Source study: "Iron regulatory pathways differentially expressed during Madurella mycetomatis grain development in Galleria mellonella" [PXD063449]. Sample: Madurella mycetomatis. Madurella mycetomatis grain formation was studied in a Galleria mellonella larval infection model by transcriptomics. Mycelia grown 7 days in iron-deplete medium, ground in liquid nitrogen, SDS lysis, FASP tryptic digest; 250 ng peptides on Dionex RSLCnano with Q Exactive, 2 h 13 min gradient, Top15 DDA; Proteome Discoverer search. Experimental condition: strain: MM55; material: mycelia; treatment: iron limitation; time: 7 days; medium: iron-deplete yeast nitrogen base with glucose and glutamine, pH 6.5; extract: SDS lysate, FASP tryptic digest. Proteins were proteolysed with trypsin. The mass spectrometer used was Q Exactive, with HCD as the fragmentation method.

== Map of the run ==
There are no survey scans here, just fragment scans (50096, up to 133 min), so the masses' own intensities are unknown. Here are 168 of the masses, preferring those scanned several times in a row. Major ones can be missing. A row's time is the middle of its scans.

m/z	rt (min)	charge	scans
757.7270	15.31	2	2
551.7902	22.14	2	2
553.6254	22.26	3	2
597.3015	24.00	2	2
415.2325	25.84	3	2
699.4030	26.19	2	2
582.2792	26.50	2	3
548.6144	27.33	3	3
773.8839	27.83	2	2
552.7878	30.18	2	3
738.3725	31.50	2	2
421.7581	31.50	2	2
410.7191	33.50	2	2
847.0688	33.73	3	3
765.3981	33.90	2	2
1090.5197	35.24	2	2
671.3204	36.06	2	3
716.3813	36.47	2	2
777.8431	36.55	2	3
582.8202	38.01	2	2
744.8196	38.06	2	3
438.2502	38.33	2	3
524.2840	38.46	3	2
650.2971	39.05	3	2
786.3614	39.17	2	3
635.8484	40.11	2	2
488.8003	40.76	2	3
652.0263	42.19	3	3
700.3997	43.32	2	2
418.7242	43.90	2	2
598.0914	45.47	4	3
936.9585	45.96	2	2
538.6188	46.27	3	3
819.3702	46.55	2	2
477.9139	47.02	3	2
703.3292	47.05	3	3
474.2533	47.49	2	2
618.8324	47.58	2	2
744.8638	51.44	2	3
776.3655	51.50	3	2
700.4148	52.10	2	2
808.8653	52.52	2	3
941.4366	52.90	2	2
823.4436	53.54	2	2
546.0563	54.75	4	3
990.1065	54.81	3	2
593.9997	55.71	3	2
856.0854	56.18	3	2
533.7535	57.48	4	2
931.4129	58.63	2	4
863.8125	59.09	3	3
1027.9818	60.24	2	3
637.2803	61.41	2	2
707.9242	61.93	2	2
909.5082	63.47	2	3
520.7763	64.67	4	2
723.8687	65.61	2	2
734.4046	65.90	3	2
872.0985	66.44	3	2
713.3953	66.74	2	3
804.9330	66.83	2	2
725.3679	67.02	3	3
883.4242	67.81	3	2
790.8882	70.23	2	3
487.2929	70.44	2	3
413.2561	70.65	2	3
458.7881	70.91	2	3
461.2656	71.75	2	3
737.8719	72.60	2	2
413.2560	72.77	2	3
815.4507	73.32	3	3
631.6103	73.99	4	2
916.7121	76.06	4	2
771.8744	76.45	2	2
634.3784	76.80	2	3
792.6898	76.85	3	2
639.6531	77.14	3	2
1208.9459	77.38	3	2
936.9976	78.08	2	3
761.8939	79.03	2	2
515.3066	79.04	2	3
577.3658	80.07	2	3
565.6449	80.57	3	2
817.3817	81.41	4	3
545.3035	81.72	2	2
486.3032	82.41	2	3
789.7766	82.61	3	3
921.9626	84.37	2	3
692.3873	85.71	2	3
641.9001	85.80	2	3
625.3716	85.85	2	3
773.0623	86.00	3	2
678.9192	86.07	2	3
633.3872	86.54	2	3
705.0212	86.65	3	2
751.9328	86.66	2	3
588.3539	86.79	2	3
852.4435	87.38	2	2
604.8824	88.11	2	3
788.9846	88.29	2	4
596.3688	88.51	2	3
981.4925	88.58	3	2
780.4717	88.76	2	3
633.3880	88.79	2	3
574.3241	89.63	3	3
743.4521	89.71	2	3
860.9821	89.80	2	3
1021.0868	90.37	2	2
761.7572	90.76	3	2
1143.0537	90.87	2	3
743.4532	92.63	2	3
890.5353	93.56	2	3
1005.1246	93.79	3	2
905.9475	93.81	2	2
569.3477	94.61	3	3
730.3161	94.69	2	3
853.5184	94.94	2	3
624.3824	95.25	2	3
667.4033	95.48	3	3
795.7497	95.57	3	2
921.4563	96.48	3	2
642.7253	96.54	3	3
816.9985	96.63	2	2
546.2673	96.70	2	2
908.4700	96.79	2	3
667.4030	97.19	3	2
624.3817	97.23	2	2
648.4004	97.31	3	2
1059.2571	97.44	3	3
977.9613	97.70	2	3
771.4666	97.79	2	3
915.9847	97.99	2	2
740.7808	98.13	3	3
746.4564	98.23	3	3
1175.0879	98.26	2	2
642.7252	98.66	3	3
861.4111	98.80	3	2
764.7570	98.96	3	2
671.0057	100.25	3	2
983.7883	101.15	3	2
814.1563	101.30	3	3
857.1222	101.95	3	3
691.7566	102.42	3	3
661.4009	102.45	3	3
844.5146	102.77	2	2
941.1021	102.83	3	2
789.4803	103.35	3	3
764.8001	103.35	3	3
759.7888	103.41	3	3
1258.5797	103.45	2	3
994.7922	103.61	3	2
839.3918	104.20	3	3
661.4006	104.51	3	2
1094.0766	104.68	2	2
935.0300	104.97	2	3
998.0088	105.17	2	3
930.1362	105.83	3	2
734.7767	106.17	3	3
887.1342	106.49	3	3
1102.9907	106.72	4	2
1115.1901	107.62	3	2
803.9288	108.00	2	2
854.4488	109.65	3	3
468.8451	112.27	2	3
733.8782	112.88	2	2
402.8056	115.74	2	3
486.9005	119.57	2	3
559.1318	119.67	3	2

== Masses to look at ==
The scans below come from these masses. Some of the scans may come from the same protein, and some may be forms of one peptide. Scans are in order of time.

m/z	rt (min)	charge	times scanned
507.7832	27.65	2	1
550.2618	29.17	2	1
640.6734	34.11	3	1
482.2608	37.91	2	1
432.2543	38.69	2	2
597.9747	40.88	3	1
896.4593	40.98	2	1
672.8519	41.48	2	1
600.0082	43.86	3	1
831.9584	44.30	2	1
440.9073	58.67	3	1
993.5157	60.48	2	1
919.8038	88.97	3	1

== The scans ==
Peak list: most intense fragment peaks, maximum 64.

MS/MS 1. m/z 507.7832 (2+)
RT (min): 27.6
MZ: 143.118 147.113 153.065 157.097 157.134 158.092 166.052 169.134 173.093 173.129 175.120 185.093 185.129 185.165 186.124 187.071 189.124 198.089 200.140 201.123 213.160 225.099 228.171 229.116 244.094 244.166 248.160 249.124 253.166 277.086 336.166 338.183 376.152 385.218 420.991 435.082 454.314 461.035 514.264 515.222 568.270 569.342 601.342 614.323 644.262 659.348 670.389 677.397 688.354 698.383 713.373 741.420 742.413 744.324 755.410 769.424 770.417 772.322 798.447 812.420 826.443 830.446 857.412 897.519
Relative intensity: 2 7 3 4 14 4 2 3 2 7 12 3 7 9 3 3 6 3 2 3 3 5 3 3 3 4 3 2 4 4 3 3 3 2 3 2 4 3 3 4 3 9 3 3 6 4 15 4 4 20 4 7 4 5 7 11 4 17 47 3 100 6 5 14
Peak annotations: 189.124 -> y2 +VA, 185.129 -> b2 +AL, 454.314 -> b4 +LR, 569.342 -> b5 +D, 698.383 -> b6 +E, 769.424 -> b7 +A, 385.218 -> b7++, 826.443 -> b8 +G, 812.420 -> y8-H2O, 157.134 -> a2, 670.389 -> a6, 798.447 -> a8, 514.264 -> internal LRDE
Putative peptide: ALLRDEAGVA
Probability: 99%
Alternative assignments: none close

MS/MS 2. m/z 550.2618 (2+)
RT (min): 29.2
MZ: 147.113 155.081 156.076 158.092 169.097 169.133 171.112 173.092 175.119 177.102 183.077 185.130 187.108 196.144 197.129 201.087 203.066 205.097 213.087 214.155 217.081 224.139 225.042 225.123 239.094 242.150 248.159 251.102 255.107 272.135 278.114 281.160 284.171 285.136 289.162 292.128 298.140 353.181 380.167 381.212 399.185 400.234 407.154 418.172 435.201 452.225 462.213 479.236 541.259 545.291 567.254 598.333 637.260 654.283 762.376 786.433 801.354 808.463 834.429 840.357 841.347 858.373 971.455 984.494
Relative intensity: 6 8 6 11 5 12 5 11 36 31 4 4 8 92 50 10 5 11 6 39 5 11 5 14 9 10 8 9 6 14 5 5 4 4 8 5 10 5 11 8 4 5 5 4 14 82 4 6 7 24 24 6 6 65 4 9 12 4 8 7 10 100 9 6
Peak annotations: 175.119 -> y1 +R, 289.162 -> y2 +N, 452.225 -> y3 +Y, 567.254 -> y4 +D, 654.283 -> y5 +S, 801.354 -> y6 +F, 858.373 -> y7 +G, 971.455 -> y8 +I, 242.150 -> b2 +QI, 158.092 -> y1-NH3, 272.135 -> y2-NH3, 435.201 -> y3-NH3, 637.260 -> y5-NH3, 840.357 -> y7-H2O, 841.347 -> y7-NH3, 224.139 -> b2-H2O, 225.123 -> b2-NH3, 281.160 -> b3-H2O, 214.155 -> a2, 541.259 -> parent-H2O++, 171.112 -> internal IG, 177.102 -> internal GF-CO, 203.066 -> internal SD, 205.097 -> internal GF, 278.114 -> internal YN, 292.128 -> internal GFS, 407.154 -> internal GFSD
Putative peptide: QIGFSDYNR
Probability: 99%
Alternative assignments: none close
Looks chimeric with: HGGQVYSIPLGGSLHK/3 at m/z 550.63, with 147.113 -> y1, 284.171 -> y2, 380.167 -> b4, 479.236 -> b5, 598.333 -> y6, 808.463 -> y8

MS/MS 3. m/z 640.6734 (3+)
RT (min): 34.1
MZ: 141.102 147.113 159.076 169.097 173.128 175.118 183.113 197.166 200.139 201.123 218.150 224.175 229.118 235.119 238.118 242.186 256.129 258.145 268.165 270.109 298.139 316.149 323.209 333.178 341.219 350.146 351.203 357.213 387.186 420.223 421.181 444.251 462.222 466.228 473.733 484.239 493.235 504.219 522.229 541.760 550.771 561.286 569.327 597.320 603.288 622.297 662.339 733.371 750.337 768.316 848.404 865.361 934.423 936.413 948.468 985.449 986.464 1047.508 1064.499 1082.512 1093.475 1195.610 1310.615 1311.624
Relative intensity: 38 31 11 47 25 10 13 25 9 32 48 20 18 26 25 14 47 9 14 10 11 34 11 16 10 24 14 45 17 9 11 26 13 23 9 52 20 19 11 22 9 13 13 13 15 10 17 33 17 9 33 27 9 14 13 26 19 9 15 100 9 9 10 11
Peak annotations: 147.113 -> y1 +K, 218.150 -> y2 +A, 333.178 -> y3 +D, 462.222 -> y4 +E, 561.286 -> y5 +V, 662.339 -> y6 +T, 733.371 -> y7 +A, 848.404 -> y8 +D, 985.449 -> y9 +H, 493.235 -> y9++, 1082.512 -> y10 +P, 541.760 -> y10++, 1195.610 -> y11 +L, 1310.615 -> y12 +D, 242.186 -> b2 +KL, 200.139 -> y2-H2O, 201.123 -> y2-NH3, 316.149 -> y3-NH3, 1064.499 -> y10-H2O, 224.175 -> b2-H2O, 238.118 -> internal PAS-H2O, 256.129 -> internal PAS, 350.146 -> internal PHD, 387.186 -> internal ASID, 421.181 -> internal PHDA, 484.239 -> internal PASID, 522.229 -> internal PHDAT, 597.320 -> internal PASIDL, 1311.624 -> y12 isotope
Putative peptide: KLPASIDLPHDATVEDAK
Probability: 99%
Alternative assignments: none close

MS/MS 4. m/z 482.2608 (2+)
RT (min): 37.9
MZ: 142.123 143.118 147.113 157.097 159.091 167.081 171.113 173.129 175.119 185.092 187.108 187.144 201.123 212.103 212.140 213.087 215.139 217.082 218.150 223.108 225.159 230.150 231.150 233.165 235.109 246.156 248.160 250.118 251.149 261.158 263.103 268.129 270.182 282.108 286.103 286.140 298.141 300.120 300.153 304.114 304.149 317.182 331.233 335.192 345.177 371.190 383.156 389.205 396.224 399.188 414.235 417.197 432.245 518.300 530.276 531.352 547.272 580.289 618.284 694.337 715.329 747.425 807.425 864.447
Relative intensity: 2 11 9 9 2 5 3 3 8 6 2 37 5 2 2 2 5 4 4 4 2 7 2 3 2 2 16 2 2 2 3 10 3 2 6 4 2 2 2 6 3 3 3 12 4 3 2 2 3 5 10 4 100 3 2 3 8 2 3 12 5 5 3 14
Peak annotations: 147.113 -> y1 +K, 248.160 -> y2 +T, 335.192 -> y3 +S, 432.245 -> y4 +P, 547.272 -> y5 +D, 694.337 -> y6 +F, 807.425 -> y7 +L, 864.447 -> y8 +G, 157.097 -> b2 +VG, 270.182 -> b3 +L, 230.150 -> y2-H2O, 317.182 -> y3-H2O, 414.235 -> y4-H2O, 143.118 -> internal GL-CO, 167.081 -> internal PS-H2O, 171.113 -> internal GL, 185.092 -> internal PS, 213.087 -> internal DP, 233.165 -> internal LF-CO, 235.109 -> internal FD-CO, 261.158 -> internal LF, 263.103 -> internal FD, 268.129 -> internal PST-H2O, 282.108 -> internal DPS-H2O, 286.140 -> internal PST, 300.120 -> internal DPS
Putative peptide: VGLFDPSTK
Probability: 99%
Alternative assignments: none close

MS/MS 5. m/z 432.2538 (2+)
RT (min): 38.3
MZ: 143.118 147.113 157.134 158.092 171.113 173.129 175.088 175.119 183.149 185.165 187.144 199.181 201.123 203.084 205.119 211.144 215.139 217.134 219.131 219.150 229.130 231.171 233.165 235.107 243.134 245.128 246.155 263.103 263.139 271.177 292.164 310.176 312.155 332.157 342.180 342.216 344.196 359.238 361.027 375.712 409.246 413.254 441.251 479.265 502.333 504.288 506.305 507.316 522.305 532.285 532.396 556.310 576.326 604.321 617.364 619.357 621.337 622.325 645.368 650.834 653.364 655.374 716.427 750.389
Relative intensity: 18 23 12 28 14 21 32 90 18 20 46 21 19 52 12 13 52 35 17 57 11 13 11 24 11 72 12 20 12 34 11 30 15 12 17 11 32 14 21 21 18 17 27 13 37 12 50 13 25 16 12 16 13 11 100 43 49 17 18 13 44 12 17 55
Peak annotations: 147.113 -> y1 +K, 310.176 -> y2 +Y, 409.246 -> y3 +V, 556.310 -> y4 +F, 653.364 -> y5 +P, 375.712 -> y6++ +P, 211.144 -> b2 +IP, 292.164 -> y2-H2O, 183.149 -> a2
Putative peptide: IPPFVYK
Probability: 90%
Alternative assignments: none close

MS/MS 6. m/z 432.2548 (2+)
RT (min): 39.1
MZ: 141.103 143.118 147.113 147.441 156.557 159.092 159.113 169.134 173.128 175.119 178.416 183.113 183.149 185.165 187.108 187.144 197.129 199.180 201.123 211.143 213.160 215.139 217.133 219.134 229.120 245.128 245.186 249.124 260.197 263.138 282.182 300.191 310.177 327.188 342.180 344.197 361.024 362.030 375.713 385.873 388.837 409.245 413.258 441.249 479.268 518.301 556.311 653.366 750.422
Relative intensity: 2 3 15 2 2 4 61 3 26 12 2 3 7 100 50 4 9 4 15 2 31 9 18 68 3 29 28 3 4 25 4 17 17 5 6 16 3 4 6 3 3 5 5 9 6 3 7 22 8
The same precursor as scan 5. Shared peaks include that scan's b2, y1, y2, y3, y4, y5 and y6++.
Peak annotations: 147.113 -> y1 +K, 310.177 -> y2 +Y, 409.245 -> y3 +V, 556.311 -> y4 +F, 653.366 -> y5 +P, 327.188 -> y5++, 750.422 -> y6 +P, 375.713 -> y6++, 211.143 -> b2 +IP, 183.149 -> a2
Putative peptide: IPPFVYK
Probability: 90%
Alternative assignments: none close

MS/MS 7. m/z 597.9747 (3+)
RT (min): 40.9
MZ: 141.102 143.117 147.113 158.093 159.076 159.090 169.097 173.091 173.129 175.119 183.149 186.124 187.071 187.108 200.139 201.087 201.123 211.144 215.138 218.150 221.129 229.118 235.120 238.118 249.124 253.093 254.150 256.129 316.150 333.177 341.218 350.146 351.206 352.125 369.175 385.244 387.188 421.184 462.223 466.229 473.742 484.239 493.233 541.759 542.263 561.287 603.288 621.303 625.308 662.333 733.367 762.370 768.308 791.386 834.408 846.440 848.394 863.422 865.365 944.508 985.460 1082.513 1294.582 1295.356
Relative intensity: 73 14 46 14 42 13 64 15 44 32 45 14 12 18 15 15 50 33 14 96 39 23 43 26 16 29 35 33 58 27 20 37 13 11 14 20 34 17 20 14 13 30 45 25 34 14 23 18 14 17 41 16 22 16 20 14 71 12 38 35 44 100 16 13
Against scan 3, this peptide measures about 128.10 Da lighter. Shared peaks include that scan's y5, y6, y7, y8, y9, y9++, y10 and y10++.
Peak annotations: 147.113 -> y1 +K, 218.150 -> y2 +A, 333.177 -> y3 +D, 462.223 -> y4 +E, 561.287 -> y5 +V, 662.333 -> y6 +T, 733.367 -> y7 +A, 848.394 -> y8 +D, 985.460 -> y9 +H, 493.233 -> y9++, 1082.513 -> y10 +P, 541.759 -> y10++, 791.386 -> y15++, 211.144 -> b2 +LP, 200.139 -> y2-H2O, 201.123 -> y2-NH3, 316.150 -> y3-NH3, 351.206 -> b4-H2O, 183.149 -> a2, 141.102 -> internal PA-CO, 159.076 -> internal AS, 169.097 -> internal PA, 173.091 -> internal AT, 187.071 -> internal DA, 229.118 -> internal ID, 235.120 -> internal PH, 238.118 -> internal PAS-H2O, 253.093 -> internal HD, 256.129 -> internal PAS, 350.146 -> internal PHD, 387.188 -> internal ASID, 421.184 -> internal PHDA, 484.239 -> internal PASID, 621.303 -> internal PHDATV, 542.263 -> y10++ isotope
Putative peptide: LPASIDLPHDATVEDAK
Probability: 99%
Alternative assignments: none close

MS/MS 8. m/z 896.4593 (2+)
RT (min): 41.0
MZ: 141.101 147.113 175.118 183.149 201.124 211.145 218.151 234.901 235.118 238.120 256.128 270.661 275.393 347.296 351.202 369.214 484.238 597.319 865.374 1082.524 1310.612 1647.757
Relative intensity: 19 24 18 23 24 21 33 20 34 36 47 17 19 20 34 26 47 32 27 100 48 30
Same neutral mass as scan 7, at another charge and at about the same time. Shared peaks include scan 7's b2, y1, y2 and y10.
Peak annotations: 147.113 -> y1 +K, 218.151 -> y2 +A, 1082.524 -> y10, 1310.612 -> y12 +DL, 211.145 -> b2 +LP, 369.214 -> b4 +AS, 597.319 -> b6 +ID, 201.124 -> y2-NH3, 351.202 -> b4-H2O, 183.149 -> a2, 235.118 -> internal PH, 238.120 -> internal PAS-H2O, 256.128 -> internal PAS, 484.238 -> internal PASID
Putative peptide: LPASIDLPHDATVEDAK
Probability: 90%
Alternative assignments: none close

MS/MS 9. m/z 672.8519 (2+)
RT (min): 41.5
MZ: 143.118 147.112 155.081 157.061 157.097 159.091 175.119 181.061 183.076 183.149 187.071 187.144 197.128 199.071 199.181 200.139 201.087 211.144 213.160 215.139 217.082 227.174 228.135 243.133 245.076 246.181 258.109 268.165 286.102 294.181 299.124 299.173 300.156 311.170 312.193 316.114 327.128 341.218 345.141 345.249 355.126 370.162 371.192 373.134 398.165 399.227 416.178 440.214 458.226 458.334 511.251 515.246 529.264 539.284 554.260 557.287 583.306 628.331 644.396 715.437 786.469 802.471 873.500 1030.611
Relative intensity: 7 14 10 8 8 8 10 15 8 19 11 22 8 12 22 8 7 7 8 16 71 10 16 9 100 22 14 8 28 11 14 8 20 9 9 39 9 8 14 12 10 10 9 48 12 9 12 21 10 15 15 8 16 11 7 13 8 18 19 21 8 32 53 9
Peak annotations: 147.112 -> y1 +K, 246.181 -> y2 +V, 345.249 -> y3 +V, 458.334 -> y4 +L, 644.396 -> y6 +GE, 715.437 -> y7 +A, 802.471 -> y8 +S, 873.500 -> y9 +A, 245.076 -> b2 +DE, 316.114 -> b3 +A, 373.134 -> b4 +G, 355.126 -> b4-H2O, 217.082 -> a2, 345.141 -> a4, 157.097 -> internal GV, 183.076 -> internal EA-H2O, 187.071 -> internal GE, 201.087 -> internal EA, 213.160 -> internal LV, 215.139 -> internal EL-CO, 228.135 -> internal AGV, 243.133 -> internal EL, 258.109 -> internal EAG, 299.173 -> internal AGVA, 300.156 -> internal GEL, 371.192 -> internal AGEL
Putative peptide: DEAGVASAGELVVK
Probability: 99%
Alternative assignments: none close

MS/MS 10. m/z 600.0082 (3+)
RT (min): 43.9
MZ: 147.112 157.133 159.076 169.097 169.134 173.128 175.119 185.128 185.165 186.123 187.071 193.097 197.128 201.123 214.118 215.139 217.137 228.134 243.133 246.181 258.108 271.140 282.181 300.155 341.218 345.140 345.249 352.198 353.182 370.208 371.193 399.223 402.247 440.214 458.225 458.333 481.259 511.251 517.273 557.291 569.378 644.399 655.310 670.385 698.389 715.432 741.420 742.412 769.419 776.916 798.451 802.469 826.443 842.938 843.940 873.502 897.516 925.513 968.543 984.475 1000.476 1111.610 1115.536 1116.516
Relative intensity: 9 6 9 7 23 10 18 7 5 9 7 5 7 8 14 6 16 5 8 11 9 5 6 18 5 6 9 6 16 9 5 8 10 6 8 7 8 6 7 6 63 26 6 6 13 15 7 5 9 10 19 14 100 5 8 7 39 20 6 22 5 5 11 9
Relative to scan 9, this peptide measures about 453.31 Da heavier. The peaks in common include that scan's y1, y2, y3, y4, y6, y7, y8 and y9. Moved by the same mass: scan 9's b2 to 698.389 (b6 here), b3 to 769.419 (b7 here), b4 to 826.443 (b8 here).
Peak annotations: 147.112 -> y1 +K, 246.181 -> y2 +V, 345.249 -> y3 +V, 173.128 -> y3++, 458.333 -> y4 +L, 644.399 -> y6 +GE, 715.432 -> y7 +A, 802.469 -> y8 +S, 873.502 -> y9 +A, 185.128 -> b2 +AL, 698.389 -> b6, 769.419 -> b7 +A, 826.443 -> b8 +G, 925.513 -> b9 +V, 776.916 -> b16++, 157.133 -> a2, 670.385 -> a6, 741.420 -> a7, 897.516 -> a9, 228.134 -> internal AGV, 258.108 -> internal EAG, 300.155 -> internal GEL, 345.140 -> internal SAGE, 371.193 -> internal AGEL, 399.223 -> internal GELV
Putative peptide: ALLRDEAGVASAGELVVK
Probability: 99%
Alternative assignments: none close

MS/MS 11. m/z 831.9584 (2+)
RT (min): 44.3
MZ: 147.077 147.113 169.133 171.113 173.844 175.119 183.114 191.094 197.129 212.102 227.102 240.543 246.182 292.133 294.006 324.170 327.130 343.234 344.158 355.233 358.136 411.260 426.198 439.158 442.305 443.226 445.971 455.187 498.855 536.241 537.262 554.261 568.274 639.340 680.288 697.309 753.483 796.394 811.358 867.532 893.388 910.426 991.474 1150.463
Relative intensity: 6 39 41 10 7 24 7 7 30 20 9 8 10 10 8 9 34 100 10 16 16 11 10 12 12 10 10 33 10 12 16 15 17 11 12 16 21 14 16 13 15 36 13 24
Peak annotations: 147.113 -> y1 +K, 246.182 -> y2 +V, 343.234 -> y3 +P, 442.305 -> y4 +V, 753.483 -> y7 +PTI, 867.532 -> y8 +N, 197.129 -> b2 +VP, 426.198 -> b4 +ND, 554.261 -> b5 +Q, 796.394 -> b7 +LE, 910.426 -> b8 +N, 536.241 -> b5-H2O, 169.133 -> a2, 212.102 -> internal PN, 327.130 -> internal PND, 358.136 -> internal NDQ, 411.260 -> internal PTIV, 455.187 -> internal PNDQ, 568.274 -> internal PNDQL
Putative peptide: VPNDQLENPTIVPVK
Probability: 99%
Alternative assignments: none close

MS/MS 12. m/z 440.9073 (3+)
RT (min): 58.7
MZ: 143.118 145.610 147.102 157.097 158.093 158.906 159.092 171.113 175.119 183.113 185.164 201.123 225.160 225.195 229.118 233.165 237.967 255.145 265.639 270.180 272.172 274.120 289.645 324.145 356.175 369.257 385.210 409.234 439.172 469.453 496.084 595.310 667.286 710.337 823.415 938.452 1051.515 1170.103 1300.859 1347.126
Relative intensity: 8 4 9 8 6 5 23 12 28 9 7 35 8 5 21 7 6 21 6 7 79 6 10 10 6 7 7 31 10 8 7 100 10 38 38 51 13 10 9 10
Peak annotations: 175.119 -> y1 +R, 272.172 -> y2 +P, 409.234 -> y3 +H, 595.310 -> y4 +W, 710.337 -> y5 +D, 823.415 -> y6 +L, 938.452 -> y7 +D, 171.113 -> b2 +LG, 270.180 -> b3 +V, 158.093 -> y1-NH3, 255.145 -> y2-NH3, 289.645 -> y4-NH3++, 143.118 -> a2, 157.097 -> internal GV, 201.123 -> internal LD-CO, 229.118 -> internal LD, 324.145 -> internal WH, 385.210 -> internal GVLD, 439.172 -> internal DWH, 159.092 -> imm. W
Putative peptide: LGVLDLDWHPR
Probability: 99%
Alternative assignments: none close

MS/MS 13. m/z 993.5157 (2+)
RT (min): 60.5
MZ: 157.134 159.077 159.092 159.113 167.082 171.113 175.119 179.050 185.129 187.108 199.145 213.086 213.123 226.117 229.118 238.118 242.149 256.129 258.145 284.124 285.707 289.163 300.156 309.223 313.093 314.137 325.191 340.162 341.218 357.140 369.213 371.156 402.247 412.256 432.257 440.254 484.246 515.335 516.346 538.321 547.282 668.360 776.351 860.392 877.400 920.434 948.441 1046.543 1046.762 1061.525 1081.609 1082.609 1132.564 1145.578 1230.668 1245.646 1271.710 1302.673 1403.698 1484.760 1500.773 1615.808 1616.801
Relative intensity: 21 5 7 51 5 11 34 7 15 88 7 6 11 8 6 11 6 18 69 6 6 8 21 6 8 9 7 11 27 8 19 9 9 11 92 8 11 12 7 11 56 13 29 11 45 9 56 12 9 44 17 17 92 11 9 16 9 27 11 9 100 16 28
Peak annotations: 175.119 -> y1 +R, 432.257 -> y4 +GTV, 547.282 -> y5 +D, 776.351 -> y8 +GGD, 877.400 -> y9 +T, 948.441 -> y10 +A, 1061.525 -> y11 +L, 1132.564 -> y12 +A, 1245.646 -> y13 +I, 1302.673 -> y14 +G, 1403.698 -> y15 +T, 1500.773 -> y16 +P, 1615.808 -> y17 +D, 187.108 -> b2 +SV, 258.145 -> b3 +A, 159.113 -> a2, 157.134 -> internal AI-CO, 159.077 -> internal TG, 171.113 -> internal VA, 185.129 -> internal AI, 213.086 -> internal DP, 229.118 -> internal ID, 238.118 -> internal PTG-H2O, 242.149 -> internal GIA, 256.129 -> internal PTG, 300.156 -> internal AID, 314.137 -> internal DPT, 369.213 -> internal PTGI, 371.156 -> internal DPTG, 440.254 -> internal PTGIA, 1616.801 -> y17 isotope
Putative peptide: SVAIDPTGIALATGGDDGTVR
Probability: 90%
Alternative assignments: none close

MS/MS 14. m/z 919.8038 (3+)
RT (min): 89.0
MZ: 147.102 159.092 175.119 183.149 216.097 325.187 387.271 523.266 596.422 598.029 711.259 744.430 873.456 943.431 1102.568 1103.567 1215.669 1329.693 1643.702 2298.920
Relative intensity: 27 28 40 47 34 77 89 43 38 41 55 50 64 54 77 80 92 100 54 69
Peak annotations: 175.119 -> y1 +R, 387.271 -> y3 +LV, 744.430 -> y6 +ELD, 873.456 -> y7 +E, 1102.568 -> y9 +TQ, 1215.669 -> y10 +L, 1329.693 -> y11 +N, 216.097 -> internal NT, 325.187 -> internal NPL, 159.092 -> imm. W, 1103.567 -> y9 isotope
Putative peptide: GWTGLTDVNTGNPLNLTQEELDLVR with an M+2 precursor
Probability: 90%
Alternative assignments: none close

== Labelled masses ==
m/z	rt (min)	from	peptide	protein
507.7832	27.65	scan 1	ALLRDEAGVA	very-long-chain enoyl-CoA reductase (A0A175WF67)
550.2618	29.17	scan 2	QIGFSDYNR	very-long-chain enoyl-CoA reductase (A0A175WF67)
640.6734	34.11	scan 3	KLPASIDLPHDATVEDAK	very-long-chain enoyl-CoA reductase (A0A175WF67)
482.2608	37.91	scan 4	VGLFDPSTK	very-long-chain enoyl-CoA reductase (A0A175WF67)
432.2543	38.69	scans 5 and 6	IPPFVYK	very-long-chain enoyl-CoA reductase (A0A175WF67)
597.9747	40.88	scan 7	LPASIDLPHDATVEDAK	very-long-chain enoyl-CoA reductase (A0A175WF67)
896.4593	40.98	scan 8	LPASIDLPHDATVEDAK	very-long-chain enoyl-CoA reductase (A0A175WF67)
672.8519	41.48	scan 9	DEAGVASAGELVVK	very-long-chain enoyl-CoA reductase (A0A175WF67)
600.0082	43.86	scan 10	ALLRDEAGVASAGELVVK	very-long-chain enoyl-CoA reductase (A0A175WF67)
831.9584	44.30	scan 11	VPNDQLENPTIVPVK	ERB1
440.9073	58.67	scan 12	LGVLDLDWHPR	ERB1
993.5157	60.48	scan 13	SVAIDPTGIALATGGDDGTVR	ERB1
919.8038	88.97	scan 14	GWTGLTDVNTGNPLNLTQEELDLVR with an M+2 precursor	ERB1

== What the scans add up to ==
- Scans 1, 2, 3, 4, 5, 6, 7, 8, 9 and 10: 8 peptides of very-long-chain enoyl-CoA reductase (MMYC01_201994, A0A175WF67). These scans cover residues 19-36, 42-59, 67-84 and 120-126 of its 315 residues.
- Scans 11, 12, 13 and 14: 4 peptides of Ribosome biogenesis protein ERB1 (ERB1, A0A175WGZ1). These scans cover residues 190-214, 432-452, 722-736 and 747-757 of its 774 residues.